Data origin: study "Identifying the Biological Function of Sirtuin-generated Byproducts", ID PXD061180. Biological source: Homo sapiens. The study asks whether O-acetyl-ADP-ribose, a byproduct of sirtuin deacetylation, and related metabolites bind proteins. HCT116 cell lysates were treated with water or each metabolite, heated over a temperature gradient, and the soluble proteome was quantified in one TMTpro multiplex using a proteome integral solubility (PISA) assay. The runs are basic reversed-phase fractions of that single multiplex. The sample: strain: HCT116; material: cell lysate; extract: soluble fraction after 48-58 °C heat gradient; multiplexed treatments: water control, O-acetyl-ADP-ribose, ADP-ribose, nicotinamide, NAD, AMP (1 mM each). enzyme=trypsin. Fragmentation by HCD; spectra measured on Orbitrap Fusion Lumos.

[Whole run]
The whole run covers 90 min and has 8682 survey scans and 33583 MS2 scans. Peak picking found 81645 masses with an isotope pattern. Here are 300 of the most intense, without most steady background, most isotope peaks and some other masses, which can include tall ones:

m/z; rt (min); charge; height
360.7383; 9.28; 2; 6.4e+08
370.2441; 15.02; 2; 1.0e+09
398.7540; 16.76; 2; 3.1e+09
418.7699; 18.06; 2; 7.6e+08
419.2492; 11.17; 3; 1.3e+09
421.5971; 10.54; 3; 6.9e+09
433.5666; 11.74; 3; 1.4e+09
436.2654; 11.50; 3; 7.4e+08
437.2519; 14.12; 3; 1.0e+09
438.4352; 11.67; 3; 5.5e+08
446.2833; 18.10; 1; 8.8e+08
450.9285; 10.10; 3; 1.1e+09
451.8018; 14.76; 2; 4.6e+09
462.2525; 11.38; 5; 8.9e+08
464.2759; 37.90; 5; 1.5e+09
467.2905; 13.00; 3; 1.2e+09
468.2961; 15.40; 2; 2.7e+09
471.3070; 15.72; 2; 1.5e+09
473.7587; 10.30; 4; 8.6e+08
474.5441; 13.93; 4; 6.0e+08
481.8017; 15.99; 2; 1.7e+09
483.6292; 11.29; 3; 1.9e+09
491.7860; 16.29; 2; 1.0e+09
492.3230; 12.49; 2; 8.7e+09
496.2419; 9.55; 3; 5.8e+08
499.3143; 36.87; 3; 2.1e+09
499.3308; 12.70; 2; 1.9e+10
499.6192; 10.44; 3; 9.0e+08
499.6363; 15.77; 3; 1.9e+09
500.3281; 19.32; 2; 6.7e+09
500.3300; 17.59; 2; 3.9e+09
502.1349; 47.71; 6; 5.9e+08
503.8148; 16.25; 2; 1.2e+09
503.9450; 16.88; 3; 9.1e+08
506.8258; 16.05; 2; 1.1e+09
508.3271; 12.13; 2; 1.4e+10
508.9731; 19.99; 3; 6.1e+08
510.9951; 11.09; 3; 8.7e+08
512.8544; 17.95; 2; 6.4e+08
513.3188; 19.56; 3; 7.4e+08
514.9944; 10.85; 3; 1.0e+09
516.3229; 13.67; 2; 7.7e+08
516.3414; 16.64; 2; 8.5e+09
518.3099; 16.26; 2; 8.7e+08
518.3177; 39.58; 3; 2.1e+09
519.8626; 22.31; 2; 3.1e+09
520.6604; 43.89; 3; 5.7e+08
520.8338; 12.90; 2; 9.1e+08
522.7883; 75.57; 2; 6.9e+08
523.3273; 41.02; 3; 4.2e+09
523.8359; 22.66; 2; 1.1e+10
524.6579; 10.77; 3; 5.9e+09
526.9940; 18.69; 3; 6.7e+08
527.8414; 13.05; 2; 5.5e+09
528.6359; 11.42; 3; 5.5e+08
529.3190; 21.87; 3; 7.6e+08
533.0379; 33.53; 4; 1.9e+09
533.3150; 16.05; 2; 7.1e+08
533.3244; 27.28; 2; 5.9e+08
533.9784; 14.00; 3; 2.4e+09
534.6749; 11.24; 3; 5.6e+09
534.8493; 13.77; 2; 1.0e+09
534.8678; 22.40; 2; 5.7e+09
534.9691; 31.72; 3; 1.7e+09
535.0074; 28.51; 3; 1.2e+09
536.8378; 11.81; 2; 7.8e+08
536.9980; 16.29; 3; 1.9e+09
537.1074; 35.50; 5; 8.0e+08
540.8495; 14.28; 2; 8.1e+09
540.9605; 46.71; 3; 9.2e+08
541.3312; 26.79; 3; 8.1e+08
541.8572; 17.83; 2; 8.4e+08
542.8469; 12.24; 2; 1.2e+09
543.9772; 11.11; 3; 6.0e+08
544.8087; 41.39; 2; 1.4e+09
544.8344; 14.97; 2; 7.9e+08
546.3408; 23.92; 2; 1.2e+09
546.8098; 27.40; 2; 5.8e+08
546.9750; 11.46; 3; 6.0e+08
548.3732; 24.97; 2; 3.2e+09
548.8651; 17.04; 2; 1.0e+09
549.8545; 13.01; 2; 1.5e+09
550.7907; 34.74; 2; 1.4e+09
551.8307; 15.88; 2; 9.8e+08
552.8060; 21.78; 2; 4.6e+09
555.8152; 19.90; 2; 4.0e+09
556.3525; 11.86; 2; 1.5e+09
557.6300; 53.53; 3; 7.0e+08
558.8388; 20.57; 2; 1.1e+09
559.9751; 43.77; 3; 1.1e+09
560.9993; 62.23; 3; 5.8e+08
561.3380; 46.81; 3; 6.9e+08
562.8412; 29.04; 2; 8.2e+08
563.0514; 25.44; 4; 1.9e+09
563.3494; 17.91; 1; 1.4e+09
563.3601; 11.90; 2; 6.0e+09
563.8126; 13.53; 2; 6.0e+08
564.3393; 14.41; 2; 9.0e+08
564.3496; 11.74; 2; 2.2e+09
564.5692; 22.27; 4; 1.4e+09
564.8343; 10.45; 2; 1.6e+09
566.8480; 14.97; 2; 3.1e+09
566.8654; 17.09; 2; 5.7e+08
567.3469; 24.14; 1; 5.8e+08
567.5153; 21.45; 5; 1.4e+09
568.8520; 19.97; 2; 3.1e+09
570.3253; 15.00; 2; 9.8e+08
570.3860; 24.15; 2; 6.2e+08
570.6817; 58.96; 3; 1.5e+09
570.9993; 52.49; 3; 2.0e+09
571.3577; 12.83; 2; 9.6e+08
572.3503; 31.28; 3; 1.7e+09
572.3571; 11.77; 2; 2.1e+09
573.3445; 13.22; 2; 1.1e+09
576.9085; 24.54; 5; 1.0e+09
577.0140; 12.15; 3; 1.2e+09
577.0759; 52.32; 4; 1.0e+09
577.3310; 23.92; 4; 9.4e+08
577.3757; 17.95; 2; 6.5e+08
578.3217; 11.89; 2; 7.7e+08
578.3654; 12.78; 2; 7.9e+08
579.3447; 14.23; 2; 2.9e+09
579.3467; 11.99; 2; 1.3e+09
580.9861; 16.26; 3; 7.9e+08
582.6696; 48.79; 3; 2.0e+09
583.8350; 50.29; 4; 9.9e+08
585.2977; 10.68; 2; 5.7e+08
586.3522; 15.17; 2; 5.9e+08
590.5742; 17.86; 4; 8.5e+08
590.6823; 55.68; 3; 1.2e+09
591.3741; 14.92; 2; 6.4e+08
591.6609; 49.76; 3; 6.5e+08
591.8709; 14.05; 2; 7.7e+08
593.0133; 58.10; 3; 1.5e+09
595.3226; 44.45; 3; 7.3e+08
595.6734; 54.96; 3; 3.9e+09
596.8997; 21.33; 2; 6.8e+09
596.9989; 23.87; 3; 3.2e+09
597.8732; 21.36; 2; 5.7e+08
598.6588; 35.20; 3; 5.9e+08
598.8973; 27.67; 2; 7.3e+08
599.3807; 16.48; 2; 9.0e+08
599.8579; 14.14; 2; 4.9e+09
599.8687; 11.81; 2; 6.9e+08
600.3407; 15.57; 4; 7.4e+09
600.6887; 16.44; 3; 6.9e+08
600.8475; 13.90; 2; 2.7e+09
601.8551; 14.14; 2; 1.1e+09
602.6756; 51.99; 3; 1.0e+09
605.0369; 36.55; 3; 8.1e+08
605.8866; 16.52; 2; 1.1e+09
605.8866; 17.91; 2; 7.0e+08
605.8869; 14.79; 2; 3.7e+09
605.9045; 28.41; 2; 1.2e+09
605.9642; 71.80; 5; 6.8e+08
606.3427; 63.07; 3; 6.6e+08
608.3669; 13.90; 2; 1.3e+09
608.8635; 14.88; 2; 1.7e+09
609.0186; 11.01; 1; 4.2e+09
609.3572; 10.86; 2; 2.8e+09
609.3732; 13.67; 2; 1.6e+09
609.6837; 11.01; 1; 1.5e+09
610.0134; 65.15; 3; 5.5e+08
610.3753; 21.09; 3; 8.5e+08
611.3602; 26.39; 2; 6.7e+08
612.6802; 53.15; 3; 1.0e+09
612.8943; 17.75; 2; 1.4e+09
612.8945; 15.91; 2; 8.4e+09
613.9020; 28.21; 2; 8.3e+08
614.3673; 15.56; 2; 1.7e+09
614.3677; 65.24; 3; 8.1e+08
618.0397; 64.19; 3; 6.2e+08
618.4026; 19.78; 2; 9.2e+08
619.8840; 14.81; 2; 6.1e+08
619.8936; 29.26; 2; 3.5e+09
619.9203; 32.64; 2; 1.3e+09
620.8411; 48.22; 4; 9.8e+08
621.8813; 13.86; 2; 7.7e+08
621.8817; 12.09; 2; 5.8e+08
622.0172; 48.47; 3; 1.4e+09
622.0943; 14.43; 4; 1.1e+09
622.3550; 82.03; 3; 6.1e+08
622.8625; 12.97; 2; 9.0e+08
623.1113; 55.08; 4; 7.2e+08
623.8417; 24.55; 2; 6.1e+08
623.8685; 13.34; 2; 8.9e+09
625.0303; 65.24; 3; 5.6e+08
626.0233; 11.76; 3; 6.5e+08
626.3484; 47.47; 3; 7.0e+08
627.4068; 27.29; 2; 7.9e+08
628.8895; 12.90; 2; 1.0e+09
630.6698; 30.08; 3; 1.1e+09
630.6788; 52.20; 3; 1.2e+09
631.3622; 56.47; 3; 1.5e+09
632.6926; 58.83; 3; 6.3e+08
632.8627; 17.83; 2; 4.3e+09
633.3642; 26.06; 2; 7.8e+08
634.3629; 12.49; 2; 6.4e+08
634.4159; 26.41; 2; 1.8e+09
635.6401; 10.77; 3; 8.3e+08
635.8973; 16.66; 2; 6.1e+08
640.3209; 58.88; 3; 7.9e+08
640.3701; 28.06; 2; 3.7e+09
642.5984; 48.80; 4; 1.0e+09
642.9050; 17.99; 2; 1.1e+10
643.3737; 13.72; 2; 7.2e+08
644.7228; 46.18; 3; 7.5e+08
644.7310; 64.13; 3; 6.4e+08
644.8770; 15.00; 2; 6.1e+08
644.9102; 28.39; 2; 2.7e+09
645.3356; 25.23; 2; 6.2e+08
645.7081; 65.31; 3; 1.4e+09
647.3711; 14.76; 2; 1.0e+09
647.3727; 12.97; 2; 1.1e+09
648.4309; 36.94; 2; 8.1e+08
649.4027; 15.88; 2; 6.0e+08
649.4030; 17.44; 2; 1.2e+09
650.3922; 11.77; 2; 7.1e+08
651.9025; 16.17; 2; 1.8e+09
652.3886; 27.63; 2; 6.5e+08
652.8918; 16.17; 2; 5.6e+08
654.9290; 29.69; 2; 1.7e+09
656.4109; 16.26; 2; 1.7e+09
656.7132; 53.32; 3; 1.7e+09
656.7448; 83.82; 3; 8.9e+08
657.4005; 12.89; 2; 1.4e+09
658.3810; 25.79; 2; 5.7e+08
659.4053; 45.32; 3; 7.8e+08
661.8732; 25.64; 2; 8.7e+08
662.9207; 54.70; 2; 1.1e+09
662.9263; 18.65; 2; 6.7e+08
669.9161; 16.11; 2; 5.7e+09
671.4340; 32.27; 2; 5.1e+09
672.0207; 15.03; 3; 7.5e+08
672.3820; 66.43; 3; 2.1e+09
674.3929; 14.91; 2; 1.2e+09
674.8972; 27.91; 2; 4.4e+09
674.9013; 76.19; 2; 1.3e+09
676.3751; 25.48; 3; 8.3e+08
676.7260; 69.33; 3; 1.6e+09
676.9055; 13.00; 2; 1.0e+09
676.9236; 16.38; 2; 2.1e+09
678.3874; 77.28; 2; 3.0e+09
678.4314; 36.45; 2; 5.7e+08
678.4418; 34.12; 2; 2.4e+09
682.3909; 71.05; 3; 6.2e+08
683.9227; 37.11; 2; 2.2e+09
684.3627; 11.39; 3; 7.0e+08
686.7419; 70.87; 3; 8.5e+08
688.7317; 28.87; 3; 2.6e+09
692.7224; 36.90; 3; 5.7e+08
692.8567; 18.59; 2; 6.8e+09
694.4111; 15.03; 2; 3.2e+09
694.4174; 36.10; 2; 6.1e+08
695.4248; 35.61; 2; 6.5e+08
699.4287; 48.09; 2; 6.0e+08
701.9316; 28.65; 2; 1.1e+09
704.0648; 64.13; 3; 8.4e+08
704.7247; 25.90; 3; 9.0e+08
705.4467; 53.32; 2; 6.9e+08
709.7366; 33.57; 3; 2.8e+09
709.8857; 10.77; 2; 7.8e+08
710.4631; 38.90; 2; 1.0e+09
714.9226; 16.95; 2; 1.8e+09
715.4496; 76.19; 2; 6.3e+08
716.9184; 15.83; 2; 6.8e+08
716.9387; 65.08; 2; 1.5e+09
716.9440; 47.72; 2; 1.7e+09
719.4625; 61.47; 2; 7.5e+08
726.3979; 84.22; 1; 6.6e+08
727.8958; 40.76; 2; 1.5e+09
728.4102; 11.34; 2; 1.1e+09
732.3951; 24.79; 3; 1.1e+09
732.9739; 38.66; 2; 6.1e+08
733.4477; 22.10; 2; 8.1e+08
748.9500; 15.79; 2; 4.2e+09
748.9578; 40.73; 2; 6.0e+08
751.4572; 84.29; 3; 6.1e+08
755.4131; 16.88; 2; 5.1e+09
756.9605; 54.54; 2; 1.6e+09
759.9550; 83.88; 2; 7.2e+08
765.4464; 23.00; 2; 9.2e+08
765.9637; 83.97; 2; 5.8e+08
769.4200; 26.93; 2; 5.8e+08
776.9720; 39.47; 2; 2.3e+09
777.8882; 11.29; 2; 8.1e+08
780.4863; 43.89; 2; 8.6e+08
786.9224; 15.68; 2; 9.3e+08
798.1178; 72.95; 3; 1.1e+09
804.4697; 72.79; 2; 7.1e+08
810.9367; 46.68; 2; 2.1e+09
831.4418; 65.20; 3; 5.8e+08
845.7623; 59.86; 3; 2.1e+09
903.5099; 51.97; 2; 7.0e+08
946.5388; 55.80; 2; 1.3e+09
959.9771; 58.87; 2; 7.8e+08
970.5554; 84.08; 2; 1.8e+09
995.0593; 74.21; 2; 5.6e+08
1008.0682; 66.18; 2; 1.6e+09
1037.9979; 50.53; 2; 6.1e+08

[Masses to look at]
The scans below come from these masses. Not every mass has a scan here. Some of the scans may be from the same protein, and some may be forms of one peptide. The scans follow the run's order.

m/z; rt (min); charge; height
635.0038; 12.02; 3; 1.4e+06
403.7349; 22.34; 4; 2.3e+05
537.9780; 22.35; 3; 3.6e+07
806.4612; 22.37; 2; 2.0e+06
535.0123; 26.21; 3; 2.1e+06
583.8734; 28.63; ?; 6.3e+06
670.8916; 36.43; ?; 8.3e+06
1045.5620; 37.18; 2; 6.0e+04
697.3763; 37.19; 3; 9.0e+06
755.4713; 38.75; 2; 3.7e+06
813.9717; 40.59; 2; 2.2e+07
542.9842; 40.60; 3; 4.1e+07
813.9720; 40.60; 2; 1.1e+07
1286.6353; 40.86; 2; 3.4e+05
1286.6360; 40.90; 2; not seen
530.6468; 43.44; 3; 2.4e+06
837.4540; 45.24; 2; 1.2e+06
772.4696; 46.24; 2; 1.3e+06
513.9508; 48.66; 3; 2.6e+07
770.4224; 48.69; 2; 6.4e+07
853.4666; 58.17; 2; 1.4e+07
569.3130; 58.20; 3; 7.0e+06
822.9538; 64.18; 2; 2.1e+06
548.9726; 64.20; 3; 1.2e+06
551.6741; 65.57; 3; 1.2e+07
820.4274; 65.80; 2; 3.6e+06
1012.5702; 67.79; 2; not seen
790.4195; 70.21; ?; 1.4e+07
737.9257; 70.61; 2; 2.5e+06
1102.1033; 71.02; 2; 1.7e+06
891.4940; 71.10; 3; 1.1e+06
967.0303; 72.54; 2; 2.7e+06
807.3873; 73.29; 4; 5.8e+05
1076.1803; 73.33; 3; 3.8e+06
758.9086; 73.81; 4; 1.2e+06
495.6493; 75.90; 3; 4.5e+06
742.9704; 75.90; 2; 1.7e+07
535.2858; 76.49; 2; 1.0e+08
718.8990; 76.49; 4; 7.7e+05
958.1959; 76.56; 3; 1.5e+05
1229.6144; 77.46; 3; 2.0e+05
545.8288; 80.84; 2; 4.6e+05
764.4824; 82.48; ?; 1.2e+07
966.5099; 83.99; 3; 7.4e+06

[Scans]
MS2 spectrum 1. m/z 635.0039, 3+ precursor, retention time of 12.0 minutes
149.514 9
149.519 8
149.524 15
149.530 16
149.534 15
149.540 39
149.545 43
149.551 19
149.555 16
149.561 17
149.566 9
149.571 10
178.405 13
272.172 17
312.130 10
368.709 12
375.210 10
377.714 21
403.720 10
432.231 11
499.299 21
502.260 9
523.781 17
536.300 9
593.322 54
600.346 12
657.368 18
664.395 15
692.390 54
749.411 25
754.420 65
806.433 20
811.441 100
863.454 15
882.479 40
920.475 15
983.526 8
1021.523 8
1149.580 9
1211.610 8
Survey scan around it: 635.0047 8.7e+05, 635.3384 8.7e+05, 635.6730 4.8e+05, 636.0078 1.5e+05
Annotation: 272.172 -> y2+, 368.709 -> y8-H2O++, 377.714 -> y8++, 499.299 -> y5+, 536.300 -> b3+, 593.322 -> b4+, 600.346 -> y6+, 657.368 -> y7+, 664.395 -> a5+, 692.390 -> b5+, 749.411 -> b6+, 754.420 -> y8+, 806.433 -> b7+, 811.441 -> y9+, 863.454 -> b8+, 882.479 -> y10+, 920.475 -> b9+, 983.526 -> y11+, 1021.523 -> b10+, 1149.580 -> b12+, 1211.610 -> y15+
Putative peptide: (tmtpro)-SGSGVGGGGTAGPGTGGLPR, probability 99%
Source protein: Mitochondrial import receptor subunit TOM70 (TOMM70, O94826)

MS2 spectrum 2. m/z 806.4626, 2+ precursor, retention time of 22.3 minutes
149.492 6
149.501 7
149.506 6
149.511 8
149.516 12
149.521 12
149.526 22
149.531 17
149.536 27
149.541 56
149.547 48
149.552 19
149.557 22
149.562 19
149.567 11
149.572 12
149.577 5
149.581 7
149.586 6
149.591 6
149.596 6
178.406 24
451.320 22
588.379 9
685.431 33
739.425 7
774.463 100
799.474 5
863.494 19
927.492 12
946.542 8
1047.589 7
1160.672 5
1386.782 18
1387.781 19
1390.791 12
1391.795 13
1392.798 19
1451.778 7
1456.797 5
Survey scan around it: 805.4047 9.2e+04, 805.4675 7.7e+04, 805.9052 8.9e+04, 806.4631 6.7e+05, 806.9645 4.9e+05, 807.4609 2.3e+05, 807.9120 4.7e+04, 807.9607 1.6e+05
Annotation: 451.320 -> y1+, 588.379 -> y2+, 685.431 -> y3+, 774.463 -> p-CH4SO++, 799.474 -> y4+, 863.494 -> b5-CH4SO+, 927.492 -> b5+, 946.542 -> y5+, 1047.589 -> y6+, 1160.672 -> y7+
Putative peptide: (tmtpro)-M(ox)LTFNPHK(tmtpro), probability 99%
Source protein: Mitogen-activated protein kinase 1 (MAPK1, P28482) (or a close relative)

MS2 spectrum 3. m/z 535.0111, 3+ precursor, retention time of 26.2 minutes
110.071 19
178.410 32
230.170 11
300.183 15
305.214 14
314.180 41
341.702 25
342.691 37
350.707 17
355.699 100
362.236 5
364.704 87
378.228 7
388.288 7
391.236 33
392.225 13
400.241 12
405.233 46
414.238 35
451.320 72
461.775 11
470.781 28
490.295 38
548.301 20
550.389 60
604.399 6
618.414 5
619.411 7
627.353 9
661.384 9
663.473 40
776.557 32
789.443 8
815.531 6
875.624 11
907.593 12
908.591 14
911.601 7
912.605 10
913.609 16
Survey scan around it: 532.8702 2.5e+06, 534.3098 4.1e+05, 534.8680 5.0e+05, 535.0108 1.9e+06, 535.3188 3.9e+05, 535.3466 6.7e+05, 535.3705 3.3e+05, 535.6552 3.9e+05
Annotation: 110.071 -> immonium H, 305.214 -> cleaved tag, 314.180 -> b3++, 355.699 -> b4-H2O++, 362.236 -> b1+, 364.704 -> b4++, 405.233 -> b5-H2O++, 414.238 -> b5++, 451.320 -> y1+, 461.775 -> b6-H2O++, 470.781 -> b6++, 490.295 -> b2+, 550.389 -> y2+, 627.353 -> b3+, 663.473 -> y3+, 776.557 -> y4+, 875.624 -> y5+
Putative peptide: (tmtpro)-GQHTVLLVK(tmtpro), probability 99%
Source protein: Regulator of chromosome condensation (RCC1, P18754)

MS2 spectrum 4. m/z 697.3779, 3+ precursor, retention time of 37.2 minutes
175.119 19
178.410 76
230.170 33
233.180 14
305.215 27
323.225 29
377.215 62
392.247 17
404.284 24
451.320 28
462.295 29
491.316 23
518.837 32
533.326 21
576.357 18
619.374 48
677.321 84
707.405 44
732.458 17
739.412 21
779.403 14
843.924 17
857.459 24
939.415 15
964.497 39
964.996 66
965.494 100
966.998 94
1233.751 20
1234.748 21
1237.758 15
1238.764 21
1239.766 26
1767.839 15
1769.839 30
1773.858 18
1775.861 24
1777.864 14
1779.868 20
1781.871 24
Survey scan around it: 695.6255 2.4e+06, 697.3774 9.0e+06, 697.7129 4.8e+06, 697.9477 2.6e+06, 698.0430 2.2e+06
Annotation: 175.119 -> y1+, 305.215 -> cleaved tag, 377.215 -> y3+, 404.284 -> b1+, 533.326 -> b2+, 576.357 -> b4++, 677.321 -> y6+, 707.405 -> b6++, 779.403 -> y10++, 843.924 -> y11++, 857.459 -> b9++, 939.415 -> y8+
Putative peptide: (tmtpro)-VEWK(tmtpro)FDQGDTTR, probability 99%
Source protein: Junctional adhesion molecule A (F11R, Q9Y624)

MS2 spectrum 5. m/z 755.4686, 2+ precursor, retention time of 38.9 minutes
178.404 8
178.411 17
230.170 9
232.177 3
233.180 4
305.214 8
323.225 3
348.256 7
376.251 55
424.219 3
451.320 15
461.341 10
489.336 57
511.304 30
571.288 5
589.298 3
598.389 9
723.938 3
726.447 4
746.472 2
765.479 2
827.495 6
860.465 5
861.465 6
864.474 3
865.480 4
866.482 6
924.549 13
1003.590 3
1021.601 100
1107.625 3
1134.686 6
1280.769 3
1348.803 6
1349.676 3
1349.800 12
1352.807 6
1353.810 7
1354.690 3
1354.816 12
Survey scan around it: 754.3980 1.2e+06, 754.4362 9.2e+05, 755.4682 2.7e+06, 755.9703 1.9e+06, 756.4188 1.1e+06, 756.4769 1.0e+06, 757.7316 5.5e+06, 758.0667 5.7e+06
Annotation: 305.214 -> cleaved tag, 348.256 -> a1+, 376.251 -> b1+, 424.219 -> internal PPTQ, 451.320 -> y1+, 461.341 -> a2+, 489.336 -> b2+, 511.304 -> y6++, 571.288 -> internal PPTQF, 598.389 -> y2+, 726.447 -> y3+, 827.495 -> y4+, 924.549 -> y5+, 1003.590 -> y6-H2O+, 1021.601 -> y6+, 1134.686 -> y7+
Putative peptide: (tmtpro)-AIPPTQFK(tmtpro), probability 99%
Source protein: Exportin-1 (XPO1, O14980)

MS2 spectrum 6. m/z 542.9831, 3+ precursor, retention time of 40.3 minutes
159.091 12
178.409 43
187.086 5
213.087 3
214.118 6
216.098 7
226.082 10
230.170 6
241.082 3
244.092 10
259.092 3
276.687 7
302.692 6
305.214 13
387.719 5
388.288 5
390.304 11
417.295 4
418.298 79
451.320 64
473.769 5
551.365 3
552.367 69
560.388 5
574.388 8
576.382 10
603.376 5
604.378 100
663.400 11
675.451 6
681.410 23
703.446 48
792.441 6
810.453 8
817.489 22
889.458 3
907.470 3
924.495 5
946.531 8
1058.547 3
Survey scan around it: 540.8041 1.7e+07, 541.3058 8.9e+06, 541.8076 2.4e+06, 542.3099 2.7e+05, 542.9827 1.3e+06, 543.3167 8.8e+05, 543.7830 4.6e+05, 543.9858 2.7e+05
Annotation: 159.091 -> immonium W, 214.118 -> internal VN, 216.098 -> internal NE-CO, 226.082 -> internal NE-H2O, 241.082 -> internal EE-H2O, 244.092 -> internal NE, 259.092 -> internal EE, 276.687 -> y2++, 305.214 -> cleaved tag, 390.304 -> a1+, 418.298 -> b1+, 451.320 -> y1+, 552.367 -> y2+, 576.382 -> a2+, 604.378 -> b2+, 663.400 -> y3-H2O+, 675.451 -> a3+, 681.410 -> y3+, 703.446 -> b3+, 792.441 -> y4-H2O+, 810.453 -> y4+, 817.489 -> b4+, 907.470 -> y5-NH3+, 924.495 -> y5+, 946.531 -> b5+, 1058.547 -> b6-NH3+
Putative peptide: (tmtpro)-IWVNEETK(tmtpro), probability 99%
Source protein: Dipeptidyl peptidase 9 (DPP9, Q86TI2)

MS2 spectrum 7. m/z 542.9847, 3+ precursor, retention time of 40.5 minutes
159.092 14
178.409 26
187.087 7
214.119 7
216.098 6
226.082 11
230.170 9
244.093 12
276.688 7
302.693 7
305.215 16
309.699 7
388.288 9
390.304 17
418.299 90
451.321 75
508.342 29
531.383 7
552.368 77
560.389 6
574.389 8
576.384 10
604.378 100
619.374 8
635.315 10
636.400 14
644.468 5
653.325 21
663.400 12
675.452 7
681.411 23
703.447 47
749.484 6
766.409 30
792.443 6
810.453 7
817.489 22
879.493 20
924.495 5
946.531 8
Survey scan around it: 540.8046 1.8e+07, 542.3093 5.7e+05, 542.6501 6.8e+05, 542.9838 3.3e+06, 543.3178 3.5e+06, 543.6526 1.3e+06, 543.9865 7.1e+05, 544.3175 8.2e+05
The same precursor as scan 6 and at about the same time. Shared peaks include that scan's b4+, b5+, y1+, y2+, y2++, y3+, y4+ and y5+.
Annotation: 159.092 -> immonium W, 214.119 -> internal VN, 216.098 -> internal NE-CO, 226.082 -> internal NE-H2O, 244.093 -> internal NE, 276.688 -> y2++, 305.215 -> cleaved tag, 390.304 -> a1+, 418.299 -> b1+, 451.321 -> y1+, 552.368 -> y2+, 576.384 -> a2+, 604.378 -> b2+, 663.400 -> y3-H2O+, 675.452 -> a3+, 681.411 -> y3+, 703.447 -> b3+, 792.443 -> y4-H2O+, 810.453 -> y4+, 817.489 -> b4+, 924.495 -> y5+, 946.531 -> b5+
Putative peptide: (tmtpro)-IWVNEETK(tmtpro), probability 99%
Source protein: Dipeptidyl peptidase 9 (DPP9, Q86TI2)

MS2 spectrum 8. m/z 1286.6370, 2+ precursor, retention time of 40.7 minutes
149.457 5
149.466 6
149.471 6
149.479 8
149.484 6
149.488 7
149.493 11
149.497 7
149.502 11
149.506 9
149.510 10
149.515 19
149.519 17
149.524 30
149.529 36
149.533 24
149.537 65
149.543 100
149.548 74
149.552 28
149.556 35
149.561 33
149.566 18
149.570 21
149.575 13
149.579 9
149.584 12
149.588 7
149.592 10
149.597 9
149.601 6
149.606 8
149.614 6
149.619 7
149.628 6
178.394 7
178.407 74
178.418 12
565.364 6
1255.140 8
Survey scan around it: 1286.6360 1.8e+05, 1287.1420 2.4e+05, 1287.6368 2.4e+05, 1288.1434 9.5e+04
Annotation: 565.364 -> y2+
Putative peptide: (tmtpro)-IGEGAYGM(ox)VC(cam)SAYDNVNK(tmtpro), probability 60%
Source protein: Mitogen-activated protein kinase 1 (MAPK1, P28482), if the peptide is right

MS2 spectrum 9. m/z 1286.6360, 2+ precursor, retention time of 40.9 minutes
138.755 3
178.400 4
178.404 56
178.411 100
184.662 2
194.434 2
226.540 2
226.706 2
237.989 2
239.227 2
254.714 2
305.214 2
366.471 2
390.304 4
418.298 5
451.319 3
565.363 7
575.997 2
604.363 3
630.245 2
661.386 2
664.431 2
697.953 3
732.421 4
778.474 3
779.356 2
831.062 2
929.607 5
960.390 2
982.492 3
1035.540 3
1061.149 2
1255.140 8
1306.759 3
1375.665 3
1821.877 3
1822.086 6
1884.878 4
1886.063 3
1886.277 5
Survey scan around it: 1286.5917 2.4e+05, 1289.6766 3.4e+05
Annotation: 305.214 -> cleaved tag, 390.304 -> a1+, 418.298 -> b1+, 451.319 -> y1+, 565.363 -> y2+, 604.363 -> b3+, 661.386 -> b4+, 664.431 -> y3+, 732.421 -> b5+, 778.474 -> y4+, 1035.540 -> b8-CH4SO+
Putative peptide: (tmtpro)-IGEGAYGM(ox)VC(cam)SAYDNVNK(tmtpro), probability 90%
Source protein: Mitogen-activated protein kinase 1 (MAPK1, P28482)

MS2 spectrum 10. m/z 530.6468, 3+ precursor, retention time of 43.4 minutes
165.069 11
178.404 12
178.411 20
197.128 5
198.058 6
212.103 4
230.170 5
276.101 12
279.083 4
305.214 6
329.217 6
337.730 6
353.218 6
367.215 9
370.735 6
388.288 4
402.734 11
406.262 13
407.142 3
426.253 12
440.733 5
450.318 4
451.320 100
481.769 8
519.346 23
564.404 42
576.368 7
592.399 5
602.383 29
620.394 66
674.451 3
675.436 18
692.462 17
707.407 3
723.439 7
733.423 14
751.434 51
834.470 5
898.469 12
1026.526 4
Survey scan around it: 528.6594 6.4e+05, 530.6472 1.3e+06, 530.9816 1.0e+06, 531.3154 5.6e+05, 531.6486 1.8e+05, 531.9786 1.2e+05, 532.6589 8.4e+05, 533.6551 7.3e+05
Annotation: 276.101 -> internal M(ox)Q, 279.083 -> internal MM(ox), 305.214 -> cleaved tag, 406.262 -> b1+, 407.142 -> internal MM(ox)Q, 451.320 -> y1+, 519.346 -> b2+, 564.404 -> y2+, 592.399 -> a3+, 602.383 -> b3-H2O+, 620.394 -> b3+, 674.451 -> y3-H2O+, 675.436 -> y3-NH3+, 692.462 -> y3+, 723.439 -> a4+, 733.423 -> b4-H2O+, 751.434 -> b4+, 834.470 -> b5-CH4SO+, 898.469 -> b5+, 1026.526 -> b6+
Putative peptide: (tmtpro)-TLTMM(ox)QLK(tmtpro), probability 99%
Source protein: Exportin-1 (XPO1, O14980)

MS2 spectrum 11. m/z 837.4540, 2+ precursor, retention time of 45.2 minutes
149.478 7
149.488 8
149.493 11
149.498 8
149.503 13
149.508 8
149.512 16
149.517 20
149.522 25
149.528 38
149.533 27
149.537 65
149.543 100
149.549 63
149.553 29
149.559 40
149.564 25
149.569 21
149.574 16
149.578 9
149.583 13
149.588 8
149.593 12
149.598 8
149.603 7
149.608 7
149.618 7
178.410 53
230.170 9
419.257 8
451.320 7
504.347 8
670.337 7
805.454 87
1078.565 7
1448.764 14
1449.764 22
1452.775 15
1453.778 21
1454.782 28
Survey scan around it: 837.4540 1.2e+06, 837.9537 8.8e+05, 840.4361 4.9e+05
Annotation: nothing assigned
Putative peptide: not identified

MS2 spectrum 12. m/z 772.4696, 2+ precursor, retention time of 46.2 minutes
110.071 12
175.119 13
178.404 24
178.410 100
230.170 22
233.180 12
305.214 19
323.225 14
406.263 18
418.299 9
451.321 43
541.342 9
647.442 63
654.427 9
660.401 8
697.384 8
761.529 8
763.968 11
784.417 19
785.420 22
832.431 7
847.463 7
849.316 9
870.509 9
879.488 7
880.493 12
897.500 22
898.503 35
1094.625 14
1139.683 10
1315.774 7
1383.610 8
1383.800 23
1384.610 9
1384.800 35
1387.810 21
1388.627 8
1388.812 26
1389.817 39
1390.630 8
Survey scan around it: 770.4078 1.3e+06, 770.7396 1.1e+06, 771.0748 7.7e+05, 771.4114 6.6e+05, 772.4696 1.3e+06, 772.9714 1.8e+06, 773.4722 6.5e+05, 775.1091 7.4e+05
Annotation: 305.214 -> cleaved tag, 406.263 -> b1+, 451.321 -> y1+, 647.442 -> y3+, 697.384 -> b4+, 784.417 -> b5+, 879.488 -> b6-H2O+, 897.500 -> b6+
Putative peptide: (tmtpro)-TFGSSLPVK(tmtpro), probability 99%
Source protein: Nuclear pore complex protein Nup133 (NUP133, Q8WUM0)

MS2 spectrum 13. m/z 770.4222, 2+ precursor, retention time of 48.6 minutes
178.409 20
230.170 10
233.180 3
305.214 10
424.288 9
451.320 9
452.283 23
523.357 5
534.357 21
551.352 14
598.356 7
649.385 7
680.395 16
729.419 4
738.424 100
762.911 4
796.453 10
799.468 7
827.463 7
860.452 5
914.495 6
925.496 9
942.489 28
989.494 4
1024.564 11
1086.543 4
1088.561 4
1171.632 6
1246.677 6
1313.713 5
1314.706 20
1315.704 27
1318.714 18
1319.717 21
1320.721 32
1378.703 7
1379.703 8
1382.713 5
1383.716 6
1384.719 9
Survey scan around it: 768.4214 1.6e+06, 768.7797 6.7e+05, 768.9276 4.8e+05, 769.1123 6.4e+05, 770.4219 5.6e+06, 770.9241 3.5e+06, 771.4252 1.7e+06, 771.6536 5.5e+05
Annotation: 305.214 -> cleaved tag, 424.288 -> a1+, 451.320 -> y1+, 452.283 -> b1+, 523.357 -> a2+, 534.357 -> y2-CH4SO+, 551.352 -> b2+, 598.356 -> y2+, 649.385 -> y3-CH4SO+, 680.395 -> b3+, 738.424 -> p-CH4SO++, 796.453 -> y4-CH4SO+, 799.468 -> a4+, 827.463 -> b4+, 860.452 -> y4+, 914.495 -> a5+, 925.496 -> y5-CH4SO+, 942.489 -> b5+, 989.494 -> y5+, 1024.564 -> y6-CH4SO+, 1088.561 -> y6+
Putative peptide: (tmtpro)-FVEFDM(ox)K(tmtpro), probability 99%
Source protein: LIM and senescent cell antigen-like-containing domain protein 1 (LIMS1, P48059) (or a close relative)

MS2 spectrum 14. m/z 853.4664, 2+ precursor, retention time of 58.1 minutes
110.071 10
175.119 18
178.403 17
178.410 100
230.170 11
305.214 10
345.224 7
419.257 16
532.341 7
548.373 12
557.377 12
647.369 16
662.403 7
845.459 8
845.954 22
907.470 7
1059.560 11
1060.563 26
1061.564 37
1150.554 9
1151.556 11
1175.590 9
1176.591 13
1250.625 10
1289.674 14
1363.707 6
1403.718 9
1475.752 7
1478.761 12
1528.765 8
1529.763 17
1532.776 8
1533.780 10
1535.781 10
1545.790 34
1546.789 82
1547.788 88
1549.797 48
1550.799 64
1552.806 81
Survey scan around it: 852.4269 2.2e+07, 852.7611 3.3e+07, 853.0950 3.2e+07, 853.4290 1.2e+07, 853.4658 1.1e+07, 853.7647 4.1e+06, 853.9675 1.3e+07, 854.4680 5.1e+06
Annotation: 175.119 -> y1+, 305.214 -> cleaved tag, 345.224 -> y3+, 419.257 -> b1+, 532.341 -> b2+, 557.377 -> y5+, 647.369 -> b3+, 1059.560 -> y9+
Putative peptide: (tmtpro)-NLDC(cam)VNEVIGIR, probability 85%
Source protein: Serine/threonine-protein phosphatase 2A 65 kDa regulatory subunit A alpha isoform (PPP2R1A, P30153) (or a close relative)

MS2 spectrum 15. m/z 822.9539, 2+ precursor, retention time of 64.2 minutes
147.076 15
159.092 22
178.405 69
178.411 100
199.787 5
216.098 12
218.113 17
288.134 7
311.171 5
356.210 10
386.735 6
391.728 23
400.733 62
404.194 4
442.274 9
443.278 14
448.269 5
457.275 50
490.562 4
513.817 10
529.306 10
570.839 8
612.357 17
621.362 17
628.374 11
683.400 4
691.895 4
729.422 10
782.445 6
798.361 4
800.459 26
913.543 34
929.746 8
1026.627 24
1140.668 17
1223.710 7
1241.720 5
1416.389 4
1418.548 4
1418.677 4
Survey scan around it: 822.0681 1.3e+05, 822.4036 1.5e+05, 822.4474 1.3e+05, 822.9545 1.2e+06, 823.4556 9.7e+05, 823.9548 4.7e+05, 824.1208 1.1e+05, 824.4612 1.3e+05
Annotation: 147.076 -> y1+, 159.092 -> immonium W, 216.098 -> internal NT, 218.113 -> y2+, 288.134 -> internal TW, 404.194 -> y3+, 442.274 -> b1+, 448.269 -> b6-H2O++, 457.275 -> b6++, 513.817 -> b7++, 529.306 -> b2+, 570.839 -> b8++, 612.357 -> b9-H2O++, 621.362 -> b9++, 628.374 -> b3+, 729.422 -> b4+, 782.445 -> b5-H2O+, 800.459 -> b5+, 913.543 -> b6+, 1026.627 -> b7+, 1140.668 -> b8+, 1223.710 -> b9-H2O+, 1241.720 -> b9+
Putative peptide: (tmtpro)-HSVTALLNTWAQ, probability 99%
Source protein: Mediator of RNA polymerase II transcription subunit 15 (MED15, Q96RN5)

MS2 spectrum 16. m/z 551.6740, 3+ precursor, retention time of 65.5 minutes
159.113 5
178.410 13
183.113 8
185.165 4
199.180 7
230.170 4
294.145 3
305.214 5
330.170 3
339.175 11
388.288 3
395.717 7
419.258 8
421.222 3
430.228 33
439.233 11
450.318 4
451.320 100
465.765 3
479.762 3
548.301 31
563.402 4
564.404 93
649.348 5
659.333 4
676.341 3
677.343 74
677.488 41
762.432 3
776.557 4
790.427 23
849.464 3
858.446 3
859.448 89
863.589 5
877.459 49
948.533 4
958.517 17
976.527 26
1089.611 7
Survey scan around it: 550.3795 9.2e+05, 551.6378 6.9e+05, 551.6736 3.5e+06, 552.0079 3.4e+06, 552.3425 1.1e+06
Annotation: 305.214 -> cleaved tag, 419.258 -> b1+, 451.320 -> y1+, 548.301 -> b2+, 564.404 -> y2+, 649.348 -> a3+, 659.333 -> b3-H2O+, 677.343 -> b3+, 677.488 -> y3+, 762.432 -> a4+, 776.557 -> y4+, 790.427 -> b4+, 849.464 -> a5+, 859.448 -> b5-H2O+, 863.589 -> y5+, 877.459 -> b5+, 948.533 -> a6+, 958.517 -> b6-H2O+, 976.527 -> b6+, 1089.611 -> b7+
Putative peptide: (tmtpro)-NEELSVLLK(tmtpro), probability 99%
Source protein: Protein CIP2A (CIP2A, Q8TCG1)

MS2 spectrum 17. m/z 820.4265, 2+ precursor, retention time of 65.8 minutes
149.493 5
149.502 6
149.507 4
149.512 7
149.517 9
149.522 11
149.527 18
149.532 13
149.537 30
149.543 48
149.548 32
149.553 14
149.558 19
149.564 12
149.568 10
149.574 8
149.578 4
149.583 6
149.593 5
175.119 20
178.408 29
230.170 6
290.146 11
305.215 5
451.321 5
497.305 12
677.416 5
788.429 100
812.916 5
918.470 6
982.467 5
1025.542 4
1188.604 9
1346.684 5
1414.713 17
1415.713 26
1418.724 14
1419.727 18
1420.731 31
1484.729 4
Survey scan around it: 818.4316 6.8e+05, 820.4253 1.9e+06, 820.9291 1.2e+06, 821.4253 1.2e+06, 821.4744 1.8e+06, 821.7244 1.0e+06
Annotation: 175.119 -> y1+, 290.146 -> y2+, 305.215 -> cleaved tag, 788.429 -> p-CH4SO++, 918.470 -> b5-CH4SO+, 982.467 -> b5+, 1025.542 -> y9+, 1188.604 -> y10+
Putative peptide: (tmtpro)-M(ox)YYFGIAALDR, probability 90%
Source protein: CCR4-NOT transcription complex subunit 1 (CNOT1, A5YKK6)

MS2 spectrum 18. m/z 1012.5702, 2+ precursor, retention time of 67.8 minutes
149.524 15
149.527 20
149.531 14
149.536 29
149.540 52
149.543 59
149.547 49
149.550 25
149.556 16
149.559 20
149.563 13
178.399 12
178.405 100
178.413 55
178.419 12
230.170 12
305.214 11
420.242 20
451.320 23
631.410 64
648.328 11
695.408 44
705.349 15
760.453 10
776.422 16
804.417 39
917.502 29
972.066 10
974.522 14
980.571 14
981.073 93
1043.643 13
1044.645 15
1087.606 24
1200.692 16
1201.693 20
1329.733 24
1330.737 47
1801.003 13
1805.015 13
Annotation: 305.214 -> cleaved tag, 420.242 -> b1+, 451.320 -> y1+, 631.410 -> y3-CH4SO+, 648.328 -> b3+, 695.408 -> y3+, 705.349 -> b4+, 760.453 -> y4-CH4SO+, 776.422 -> a5+, 804.417 -> b5+, 917.502 -> b6+, 974.522 -> b7+, 980.571 -> p-CH4SO++, 1043.643 -> y7-CH4SO+, 1044.645 -> y7-CH4SO+ isotope, 1087.606 -> b8+, 1200.692 -> b9+, 1201.693 -> b9+ isotope, 1329.733 -> b10+
Putative peptide: (tmtpro)-DNNGVIGLLEPM(ox)K(tmtpro), probability 99%
Source protein: Regulator of chromosome condensation (RCC1, P18754)

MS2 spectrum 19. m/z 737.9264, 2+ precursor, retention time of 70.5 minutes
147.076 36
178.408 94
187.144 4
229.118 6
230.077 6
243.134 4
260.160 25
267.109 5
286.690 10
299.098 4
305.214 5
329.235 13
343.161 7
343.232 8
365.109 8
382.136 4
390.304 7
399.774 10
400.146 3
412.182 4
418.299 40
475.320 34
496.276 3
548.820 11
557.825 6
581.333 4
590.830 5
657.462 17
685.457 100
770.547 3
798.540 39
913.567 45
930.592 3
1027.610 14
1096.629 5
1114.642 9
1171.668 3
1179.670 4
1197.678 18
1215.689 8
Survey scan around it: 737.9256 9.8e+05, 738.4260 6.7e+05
Annotation: 147.076 -> y1+, 229.118 -> internal LD, 230.077 -> internal DN, 243.134 -> y2-NH3+, 260.160 -> y2+, 305.214 -> cleaved tag, 343.161 -> internal LDN, 390.304 -> a1+, 418.299 -> b1+, 475.320 -> b2+, 657.462 -> a4+, 685.457 -> b4+, 770.547 -> a5+, 798.540 -> b5+, 913.567 -> b6+, 1027.610 -> b7+, 1096.629 -> b8-H2O+, 1114.642 -> b8+, 1197.678 -> b9-H2O+, 1215.689 -> b9+
Putative peptide: (tmtpro)-IGPILDNSTLQ, probability 99%
Source protein: Serine/threonine-protein phosphatase 2A 65 kDa regulatory subunit A alpha isoform (PPP2R1A, P30153)

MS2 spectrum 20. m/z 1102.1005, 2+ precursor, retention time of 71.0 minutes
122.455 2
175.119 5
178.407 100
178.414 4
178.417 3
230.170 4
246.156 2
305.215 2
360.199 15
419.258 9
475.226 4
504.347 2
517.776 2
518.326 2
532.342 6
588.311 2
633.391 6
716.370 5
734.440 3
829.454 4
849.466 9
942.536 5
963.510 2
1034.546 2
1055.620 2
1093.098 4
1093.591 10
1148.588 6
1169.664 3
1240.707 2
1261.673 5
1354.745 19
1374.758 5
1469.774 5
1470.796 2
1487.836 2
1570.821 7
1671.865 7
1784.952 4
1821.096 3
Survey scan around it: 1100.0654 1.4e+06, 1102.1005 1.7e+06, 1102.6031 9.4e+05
Annotation: 175.119 -> y1+, 246.156 -> y2+, 305.215 -> cleaved tag, 360.199 -> y3+, 419.258 -> b1+, 475.226 -> y4+, 504.347 -> a2+, 532.342 -> b2+, 588.311 -> y5+, 633.391 -> b3+, 716.370 -> y6+, 734.440 -> b4+, 829.454 -> y7+, 849.466 -> b5+, 942.536 -> y8+, 963.510 -> b6+, 1034.546 -> b7+, 1055.620 -> y9+, 1093.098 -> p-H2O++, 1093.591 -> p-NH3++, 1148.588 -> b8+, 1169.664 -> y10+, 1240.707 -> y11+, 1261.673 -> b9+, 1354.745 -> y12+, 1374.758 -> b10+, 1469.774 -> y13+, 1487.836 -> b11+, 1570.821 -> y14+, 1671.865 -> y15+, 1784.952 -> y16+
Putative peptide: (tmtpro)-NLTTDNANILLQIDNAR, probability 99%
Source protein: Keratin, type I cytoskeletal 10 (KRT10, P13645) (or a close relative), a common contaminant

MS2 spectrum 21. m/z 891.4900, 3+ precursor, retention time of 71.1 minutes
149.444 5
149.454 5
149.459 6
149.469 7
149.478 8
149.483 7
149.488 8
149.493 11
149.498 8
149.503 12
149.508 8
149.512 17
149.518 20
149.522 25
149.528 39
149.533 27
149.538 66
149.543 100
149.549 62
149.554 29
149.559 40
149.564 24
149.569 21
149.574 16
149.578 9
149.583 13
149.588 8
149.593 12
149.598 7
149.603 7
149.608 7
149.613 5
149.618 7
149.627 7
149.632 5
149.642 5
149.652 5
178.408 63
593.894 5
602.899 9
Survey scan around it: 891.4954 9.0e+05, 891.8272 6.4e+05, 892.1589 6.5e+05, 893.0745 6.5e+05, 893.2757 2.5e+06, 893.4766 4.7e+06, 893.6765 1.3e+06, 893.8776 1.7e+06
Annotation: 593.894 -> b6-H2O++, 602.899 -> b6++
Putative peptide: (tmtpro)-K(tmtpro)PALVSIPEDVVQAEAGGM(ox)H, probability 60%
Source protein: Regulator of chromosome condensation (RCC1, P18754), if the peptide is right

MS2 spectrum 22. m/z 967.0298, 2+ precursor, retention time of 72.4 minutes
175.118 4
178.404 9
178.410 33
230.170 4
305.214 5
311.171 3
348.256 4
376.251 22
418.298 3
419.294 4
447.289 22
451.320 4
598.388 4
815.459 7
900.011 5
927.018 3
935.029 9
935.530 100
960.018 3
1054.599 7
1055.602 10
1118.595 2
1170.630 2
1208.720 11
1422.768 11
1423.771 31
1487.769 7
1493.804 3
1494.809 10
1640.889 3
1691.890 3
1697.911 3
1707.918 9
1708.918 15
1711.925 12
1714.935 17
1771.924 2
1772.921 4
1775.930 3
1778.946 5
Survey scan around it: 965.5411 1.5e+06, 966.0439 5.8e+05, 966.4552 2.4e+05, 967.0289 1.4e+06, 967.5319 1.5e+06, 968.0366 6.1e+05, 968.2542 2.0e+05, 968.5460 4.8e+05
Annotation: 175.118 -> y1+, 305.214 -> cleaved tag, 348.256 -> a1+, 376.251 -> b1+, 419.294 -> a2+, 447.289 -> b2+, 815.459 -> b6+, 935.029 -> p-CH4SO++, 1054.599 -> y9-CH4SO+, 1118.595 -> y9+, 1422.768 -> y13-CH4SO+, 1493.804 -> y14-CH4SO+
Putative peptide: (tmtpro)-AAPGVDLTQLLNNM(ox)R, probability 65%
Source protein: Keratin, type I cytoskeletal 10 (KRT10, P13645) (or a close relative), a common contaminant, if the peptide is right

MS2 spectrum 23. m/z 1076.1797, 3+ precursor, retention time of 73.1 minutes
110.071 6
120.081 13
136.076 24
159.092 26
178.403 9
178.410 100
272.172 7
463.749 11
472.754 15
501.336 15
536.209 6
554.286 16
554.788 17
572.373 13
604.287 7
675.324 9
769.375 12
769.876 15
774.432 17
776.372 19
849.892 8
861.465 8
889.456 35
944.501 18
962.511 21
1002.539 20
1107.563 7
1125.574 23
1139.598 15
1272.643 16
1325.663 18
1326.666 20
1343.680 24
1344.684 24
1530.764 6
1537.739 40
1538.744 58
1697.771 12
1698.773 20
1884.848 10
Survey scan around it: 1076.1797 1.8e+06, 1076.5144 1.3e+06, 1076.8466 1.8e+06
Annotation: 110.071 -> immonium H, 120.081 -> immonium F, 136.076 -> immonium Y, 159.092 -> immonium W, 272.172 -> y2+, 501.336 -> b2+, 536.209 -> internal PDGEH, 572.373 -> b3+, 604.287 -> y5+, 675.324 -> y6+, 769.375 -> y14++, 769.876 -> y14++ isotope, 774.432 -> b5+, 776.372 -> y7+, 861.465 -> b6+, 889.456 -> y8+, 944.501 -> b7-H2O+, 962.511 -> b7+, 1002.539 -> y9+, 1107.563 -> b8-H2O+, 1125.574 -> b8+, 1139.598 -> y10+, 1272.643 -> b9+, 1325.663 -> y12+, 1326.666 -> y12+ isotope, 1343.680 -> b10+, 1344.684 -> b10+ isotope, 1537.739 -> y14+, 1538.744 -> y14+ isotope, 1697.771 -> y15+, 1698.773 -> y15+ isotope
Putative peptide: (tmtpro)-PVASDSTYFAWC(cam)PDGEHILTATC(cam)APR, probability 99%
Source protein: Eukaryotic translation initiation factor 2A (EIF2A, Q9BY44)

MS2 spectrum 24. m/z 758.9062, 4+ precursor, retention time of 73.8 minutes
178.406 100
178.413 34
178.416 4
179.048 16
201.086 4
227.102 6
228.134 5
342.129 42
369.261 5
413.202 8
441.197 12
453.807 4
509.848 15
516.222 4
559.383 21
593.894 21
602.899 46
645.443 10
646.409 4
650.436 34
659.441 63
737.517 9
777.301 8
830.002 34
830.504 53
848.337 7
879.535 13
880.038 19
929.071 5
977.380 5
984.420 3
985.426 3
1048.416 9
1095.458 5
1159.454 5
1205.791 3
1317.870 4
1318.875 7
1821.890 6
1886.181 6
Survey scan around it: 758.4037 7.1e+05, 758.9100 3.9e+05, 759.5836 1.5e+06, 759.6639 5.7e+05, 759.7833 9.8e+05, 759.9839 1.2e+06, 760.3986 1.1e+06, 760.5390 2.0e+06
Annotation: 179.048 -> y1+, 201.086 -> internal AE, 227.102 -> internal PE, 228.134 -> internal VQ, 342.129 -> internal PED, 369.261 -> b1++, 441.197 -> internal PEDV, 509.848 -> b4++, 516.222 -> y4+, 559.383 -> b5++, 593.894 -> b6-H2O++, 602.899 -> b6++, 650.436 -> b7-H2O++, 659.441 -> b7++, 737.517 -> b1+, 777.301 -> y7+, 830.002 -> b10++, 830.504 -> b10++ isotope, 848.337 -> y8+, 879.535 -> b11++, 880.038 -> b11++ isotope, 929.071 -> b12++, 977.380 -> y9+, 984.420 -> y10-CH4SO+, 985.426 -> y10-CH4SO+ isotope, 1048.416 -> y10+, 1159.454 -> y11-NH3+, 1317.870 -> b7+
Putative peptide: (tmtpro)-K(tmtpro)PALVSIPEDVVQAEAGGM(ox)HTVC(cam), probability 99%
Source protein: Regulator of chromosome condensation (RCC1, P18754)

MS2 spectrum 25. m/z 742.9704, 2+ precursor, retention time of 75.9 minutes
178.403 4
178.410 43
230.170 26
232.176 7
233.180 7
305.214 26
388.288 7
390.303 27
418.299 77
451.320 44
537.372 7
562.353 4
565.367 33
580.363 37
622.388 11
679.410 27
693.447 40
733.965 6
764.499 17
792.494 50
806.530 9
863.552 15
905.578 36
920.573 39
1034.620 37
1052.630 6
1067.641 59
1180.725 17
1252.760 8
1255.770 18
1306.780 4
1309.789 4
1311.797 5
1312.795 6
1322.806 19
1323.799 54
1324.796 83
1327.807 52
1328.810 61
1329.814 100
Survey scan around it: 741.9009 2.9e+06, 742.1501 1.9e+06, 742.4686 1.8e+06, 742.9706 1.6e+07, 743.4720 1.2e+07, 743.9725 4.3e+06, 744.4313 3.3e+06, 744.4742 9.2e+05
Annotation: 305.214 -> cleaved tag, 390.303 -> a1+, 418.299 -> b1+, 451.320 -> y1+, 537.372 -> a2+, 562.353 -> y2-H2O+, 565.367 -> b2+, 580.363 -> y2+, 622.388 -> b3+, 679.410 -> b4+, 693.447 -> y3+, 733.965 -> p-H2O++, 764.499 -> a5+, 792.494 -> b5+, 806.530 -> y4+, 863.552 -> y5+, 905.578 -> b6+, 920.573 -> y6+, 1034.620 -> b7+, 1067.641 -> y7+
Putative peptide: (tmtpro)-LFGGIIEK(tmtpro), probability 99%
Source protein: CCR4-NOT transcription complex subunit 1 (CNOT1, A5YKK6)

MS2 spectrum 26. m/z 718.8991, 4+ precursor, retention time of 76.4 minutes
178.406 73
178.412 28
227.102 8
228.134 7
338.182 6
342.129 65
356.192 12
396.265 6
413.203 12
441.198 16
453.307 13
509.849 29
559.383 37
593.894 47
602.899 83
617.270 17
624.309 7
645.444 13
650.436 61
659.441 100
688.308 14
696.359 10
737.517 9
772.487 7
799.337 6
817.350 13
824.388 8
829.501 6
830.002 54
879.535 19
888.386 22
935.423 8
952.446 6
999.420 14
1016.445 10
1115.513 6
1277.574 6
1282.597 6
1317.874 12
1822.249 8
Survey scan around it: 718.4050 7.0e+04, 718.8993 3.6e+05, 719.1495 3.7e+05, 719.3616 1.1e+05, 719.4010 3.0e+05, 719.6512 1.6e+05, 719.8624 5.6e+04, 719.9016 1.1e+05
Against scan 24, the neutral mass is about 160.03 Da lighter. Recurring here: that scan's b1+, b4++, b5++, b6++, b7+, b7++, b10++ and b11++. Shifted by that mass: that scan's y4+ to 356.192 (y3+ here), y7+ to 617.270 (y6+ here), y8+ to 688.308 (y7+ here), y9+ to 817.350 (y8+ here), y10+ to 888.386 (y9+ here).
Annotation: 227.102 -> internal PE, 228.134 -> internal VQ, 338.182 -> y3-H2O+, 342.129 -> internal PED, 356.192 -> y3+, 441.198 -> internal PEDV, 453.307 -> b3++, 509.849 -> b4++, 559.383 -> b5++, 593.894 -> b6-H2O++, 602.899 -> b6++, 617.270 -> y6+, 624.309 -> y7-CH4SO+, 650.436 -> b7-H2O++, 659.441 -> b7++, 688.308 -> y7+, 737.517 -> b1+, 772.487 -> b9++, 799.337 -> y8-H2O+, 817.350 -> y8+, 824.388 -> y9-CH4SO+, 830.002 -> b10++, 879.535 -> b11++, 888.386 -> y9+, 952.446 -> y10-CH4SO+, 999.420 -> y10-NH3+, 1016.445 -> y10+, 1115.513 -> y11+, 1317.874 -> b7+
Putative peptide: (tmtpro)-K(tmtpro)PALVSIPEDVVQAEAGGM(ox)HTV, probability 99%
Source protein: Regulator of chromosome condensation (RCC1, P18754)

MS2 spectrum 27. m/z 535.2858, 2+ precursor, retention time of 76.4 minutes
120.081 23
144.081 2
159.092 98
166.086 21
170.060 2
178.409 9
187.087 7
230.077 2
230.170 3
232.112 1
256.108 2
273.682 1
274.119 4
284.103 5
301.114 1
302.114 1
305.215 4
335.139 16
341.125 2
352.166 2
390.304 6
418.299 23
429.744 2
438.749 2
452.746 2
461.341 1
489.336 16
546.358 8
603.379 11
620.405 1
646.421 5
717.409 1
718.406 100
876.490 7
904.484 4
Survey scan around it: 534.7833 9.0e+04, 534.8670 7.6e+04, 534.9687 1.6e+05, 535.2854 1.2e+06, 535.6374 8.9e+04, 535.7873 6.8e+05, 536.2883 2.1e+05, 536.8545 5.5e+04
Annotation: 120.081 -> immonium F, 159.092 -> immonium W, 166.086 -> y1+, 230.077 -> internal GGD, 274.119 -> internal DW-CO, 301.114 -> internal AGGD, 302.114 -> internal DW, 305.215 -> cleaved tag, 352.166 -> y2+, 390.304 -> a1+, 418.299 -> b1+, 461.341 -> a2+, 489.336 -> b2+, 546.358 -> b3+, 603.379 -> b4+, 718.406 -> b5+, 876.490 -> a6+, 904.484 -> b6+
Putative peptide: (tmtpro)-LAGGDWF, probability 99%
Source protein: Serine/threonine-protein phosphatase 2A 65 kDa regulatory subunit A alpha isoform (PPP2R1A, P30153)

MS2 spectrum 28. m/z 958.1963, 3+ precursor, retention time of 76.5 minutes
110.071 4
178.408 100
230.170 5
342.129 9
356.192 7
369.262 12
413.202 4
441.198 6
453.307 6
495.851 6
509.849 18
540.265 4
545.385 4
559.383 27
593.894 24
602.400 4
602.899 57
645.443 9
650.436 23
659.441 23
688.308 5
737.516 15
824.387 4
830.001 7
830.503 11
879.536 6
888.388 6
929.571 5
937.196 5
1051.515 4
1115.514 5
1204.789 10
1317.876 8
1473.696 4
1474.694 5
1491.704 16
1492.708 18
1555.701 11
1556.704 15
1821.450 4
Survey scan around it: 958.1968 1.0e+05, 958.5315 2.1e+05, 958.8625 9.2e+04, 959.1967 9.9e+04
The same neutral mass as scan 26, at another charge and at about the same time. Recurring here: scan 26's b7+, b7++, b10++, b11++, y3+, y7+, y9+ and y11+.
Annotation: 110.071 -> immonium H, 342.129 -> internal PED, 356.192 -> y3+, 369.262 -> b1++, 441.198 -> internal PEDV, 453.307 -> b3++, 509.849 -> b4++, 540.265 -> internal PEDVV, 559.383 -> b5++, 593.894 -> b6-H2O++, 602.899 -> b6++, 650.436 -> b7-H2O++, 659.441 -> b7++, 688.308 -> y7+, 737.516 -> b1+, 824.387 -> y9-CH4SO+, 830.001 -> b10++, 830.503 -> b10++ isotope, 879.536 -> b11++, 888.388 -> y9+, 1051.515 -> y11-CH4SO+, 1115.514 -> y11+, 1204.789 -> b6+, 1317.876 -> b7+, 1491.704 -> y15-CH4SO+, 1492.708 -> y15-CH4SO+ isotope, 1555.701 -> y15+, 1556.704 -> y15+ isotope
Putative peptide: (tmtpro)-K(tmtpro)PALVSIPEDVVQAEAGGM(ox)HTV, probability 99%
Source protein: Regulator of chromosome condensation (RCC1, P18754)

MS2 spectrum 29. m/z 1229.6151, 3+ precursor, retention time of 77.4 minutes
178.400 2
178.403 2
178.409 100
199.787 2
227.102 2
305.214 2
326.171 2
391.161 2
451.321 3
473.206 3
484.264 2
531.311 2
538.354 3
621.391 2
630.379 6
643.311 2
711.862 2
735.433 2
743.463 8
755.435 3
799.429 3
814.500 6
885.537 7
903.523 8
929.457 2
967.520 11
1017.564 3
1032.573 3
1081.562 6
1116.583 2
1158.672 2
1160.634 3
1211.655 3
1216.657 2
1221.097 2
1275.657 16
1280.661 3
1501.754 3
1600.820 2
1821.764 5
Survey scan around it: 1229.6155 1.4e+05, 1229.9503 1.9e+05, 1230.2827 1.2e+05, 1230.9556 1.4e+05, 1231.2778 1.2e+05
Annotation: nothing assigned
Putative peptide: unknown

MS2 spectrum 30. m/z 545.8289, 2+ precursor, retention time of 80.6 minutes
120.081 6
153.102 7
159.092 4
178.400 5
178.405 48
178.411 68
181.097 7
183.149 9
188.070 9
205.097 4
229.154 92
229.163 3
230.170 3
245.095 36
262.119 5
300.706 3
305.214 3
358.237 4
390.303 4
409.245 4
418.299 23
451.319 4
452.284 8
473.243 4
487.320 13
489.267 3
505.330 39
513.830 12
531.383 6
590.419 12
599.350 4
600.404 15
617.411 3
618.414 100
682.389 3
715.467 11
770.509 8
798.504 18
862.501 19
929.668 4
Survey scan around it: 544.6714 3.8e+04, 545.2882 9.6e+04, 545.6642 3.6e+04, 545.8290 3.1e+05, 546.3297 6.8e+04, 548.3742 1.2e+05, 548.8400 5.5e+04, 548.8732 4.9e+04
Annotation: 229.154 -> y2+, 245.095 -> internal PM(ox), 305.214 -> cleaved tag, 390.303 -> a1+, 409.245 -> y4-CH4SO+, 418.299 -> b1+, 473.243 -> y4+, 487.320 -> b2-H2O+, 505.330 -> b2+, 513.830 -> p-CH4SO++, 590.419 -> a3+, 600.404 -> b3-H2O+, 618.414 -> b3+, 715.467 -> b4+, 798.504 -> b5-CH4SO+, 862.501 -> b5+
Putative peptide: (tmtpro)-LSLPM(ox)PI, probability 95%
Source protein: ER lumen protein-retaining receptor 3 (KDELR3, O43731)

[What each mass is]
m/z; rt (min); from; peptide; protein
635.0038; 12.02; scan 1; (tmtpro)-SGSGVGGGGTAGPGTGGLPR; TOMM70
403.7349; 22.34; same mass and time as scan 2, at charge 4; (tmtpro)-M(ox)LTFNPHK(tmtpro); MAPK1 (or a close relative)
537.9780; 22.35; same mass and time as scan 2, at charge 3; (tmtpro)-M(ox)LTFNPHK(tmtpro); MAPK1 (or a close relative)
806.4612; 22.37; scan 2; (tmtpro)-M(ox)LTFNPHK(tmtpro); MAPK1 (or a close relative)
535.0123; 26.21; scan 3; (tmtpro)-GQHTVLLVK(tmtpro); RCC1
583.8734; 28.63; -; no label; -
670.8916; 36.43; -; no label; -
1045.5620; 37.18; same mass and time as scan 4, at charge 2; (tmtpro)-VEWK(tmtpro)FDQGDTTR; F11R
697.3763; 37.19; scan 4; (tmtpro)-VEWK(tmtpro)FDQGDTTR; F11R
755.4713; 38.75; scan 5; (tmtpro)-AIPPTQFK(tmtpro); XPO1
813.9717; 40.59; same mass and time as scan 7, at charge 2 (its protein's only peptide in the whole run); (tmtpro)-IWVNEETK(tmtpro); DPP9 (rests on one peptide)
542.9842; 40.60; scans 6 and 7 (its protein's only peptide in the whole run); (tmtpro)-IWVNEETK(tmtpro); DPP9 (rests on one peptide)
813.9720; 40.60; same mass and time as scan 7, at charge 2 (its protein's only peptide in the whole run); (tmtpro)-IWVNEETK(tmtpro); DPP9 (rests on one peptide)
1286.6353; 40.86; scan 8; (tmtpro)-IGEGAYGM(ox)VC(cam)SAYDNVNK(tmtpro) (uncertain); MAPK1, if the peptide is right
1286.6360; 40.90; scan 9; (tmtpro)-IGEGAYGM(ox)VC(cam)SAYDNVNK(tmtpro); MAPK1
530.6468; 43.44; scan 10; (tmtpro)-TLTMM(ox)QLK(tmtpro); XPO1
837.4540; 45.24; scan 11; no label; -
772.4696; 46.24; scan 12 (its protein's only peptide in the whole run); (tmtpro)-TFGSSLPVK(tmtpro); NUP133 (rests on one peptide)
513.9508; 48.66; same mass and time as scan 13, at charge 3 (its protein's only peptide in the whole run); (tmtpro)-FVEFDM(ox)K(tmtpro); LIMS1 (or a close relative) (rests on one peptide)
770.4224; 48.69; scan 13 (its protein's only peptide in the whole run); (tmtpro)-FVEFDM(ox)K(tmtpro); LIMS1 (or a close relative) (rests on one peptide)
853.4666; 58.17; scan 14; (tmtpro)-NLDC(cam)VNEVIGIR; PPP2R1A (or a close relative)
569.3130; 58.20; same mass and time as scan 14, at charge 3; (tmtpro)-NLDC(cam)VNEVIGIR; PPP2R1A (or a close relative)
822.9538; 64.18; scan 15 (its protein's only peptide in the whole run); (tmtpro)-HSVTALLNTWAQ; MED15 (rests on one peptide)
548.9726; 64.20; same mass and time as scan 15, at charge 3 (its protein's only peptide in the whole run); (tmtpro)-HSVTALLNTWAQ; MED15 (rests on one peptide)
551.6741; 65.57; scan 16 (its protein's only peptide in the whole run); (tmtpro)-NEELSVLLK(tmtpro); CIP2A (rests on one peptide)
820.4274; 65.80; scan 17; (tmtpro)-M(ox)YYFGIAALDR; CNOT1
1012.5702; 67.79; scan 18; (tmtpro)-DNNGVIGLLEPM(ox)K(tmtpro); RCC1
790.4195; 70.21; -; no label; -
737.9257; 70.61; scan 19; (tmtpro)-IGPILDNSTLQ; PPP2R1A
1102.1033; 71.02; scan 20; (tmtpro)-NLTTDNANILLQIDNAR; KRT10 (or a close relative), a contaminant
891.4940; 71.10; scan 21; (tmtpro)-K(tmtpro)PALVSIPEDVVQAEAGGM(ox)H (uncertain); RCC1, if the peptide is right
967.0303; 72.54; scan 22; (tmtpro)-AAPGVDLTQLLNNM(ox)R (uncertain); KRT10 (or a close relative), a contaminant, if the peptide is right
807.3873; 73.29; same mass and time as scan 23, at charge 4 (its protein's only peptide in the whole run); (tmtpro)-PVASDSTYFAWC(cam)PDGEHILTATC(cam)APR; EIF2A (rests on one peptide)
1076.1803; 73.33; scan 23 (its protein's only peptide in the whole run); (tmtpro)-PVASDSTYFAWC(cam)PDGEHILTATC(cam)APR; EIF2A (rests on one peptide)
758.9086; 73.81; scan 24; (tmtpro)-K(tmtpro)PALVSIPEDVVQAEAGGM(ox)HTVC(cam); RCC1
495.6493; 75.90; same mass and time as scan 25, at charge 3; (tmtpro)-LFGGIIEK(tmtpro); CNOT1
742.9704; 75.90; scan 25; (tmtpro)-LFGGIIEK(tmtpro); CNOT1
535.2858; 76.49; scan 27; (tmtpro)-LAGGDWF; PPP2R1A
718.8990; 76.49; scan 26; (tmtpro)-K(tmtpro)PALVSIPEDVVQAEAGGM(ox)HTV; RCC1
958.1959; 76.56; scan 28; (tmtpro)-K(tmtpro)PALVSIPEDVVQAEAGGM(ox)HTV; RCC1
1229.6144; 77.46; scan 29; no label; -
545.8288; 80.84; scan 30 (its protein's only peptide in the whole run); (tmtpro)-LSLPM(ox)PI; KDELR3 (rests on one peptide)
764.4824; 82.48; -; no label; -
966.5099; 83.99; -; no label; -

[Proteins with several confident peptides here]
- Scans 2 and 9: 2 peptides of Mitogen-activated protein kinase 1 (MAPK1, P28482). These scans cover residues 31-48 and 293-300 of its 360 residues. 1 of the peptides could also come from a close relative. Scan 8 may belong here too.
- Scans 3, 18, 24, 26 and 28: 4 peptides of Regulator of chromosome condensation (RCC1, P18754). These scans cover residues 59-81, 148-160 and 408-416 of its 421 residues. Scan 21 may belong here too.
- Scans 5 and 10: 2 peptides of Exportin-1 (XPO1, O14980). These scans cover residues 288-295 and 865-872 of its 1071 residues.
- Scans 14, 19 and 27: 3 peptides of Serine/threonine-protein phosphatase 2A 65 kDa regulatory subunit A alpha isoform (PPP2R1A, P30153). These scans cover residues 135-141, 387-398 and 547-557 of its 589 residues. 1 of the peptides could also come from a close relative.
- Scans 17 and 25: 2 peptides of CCR4-NOT transcription complex subunit 1 (CNOT1, A5YKK6). These scans cover residues 916-923 and 950-960 of its 2376 residues.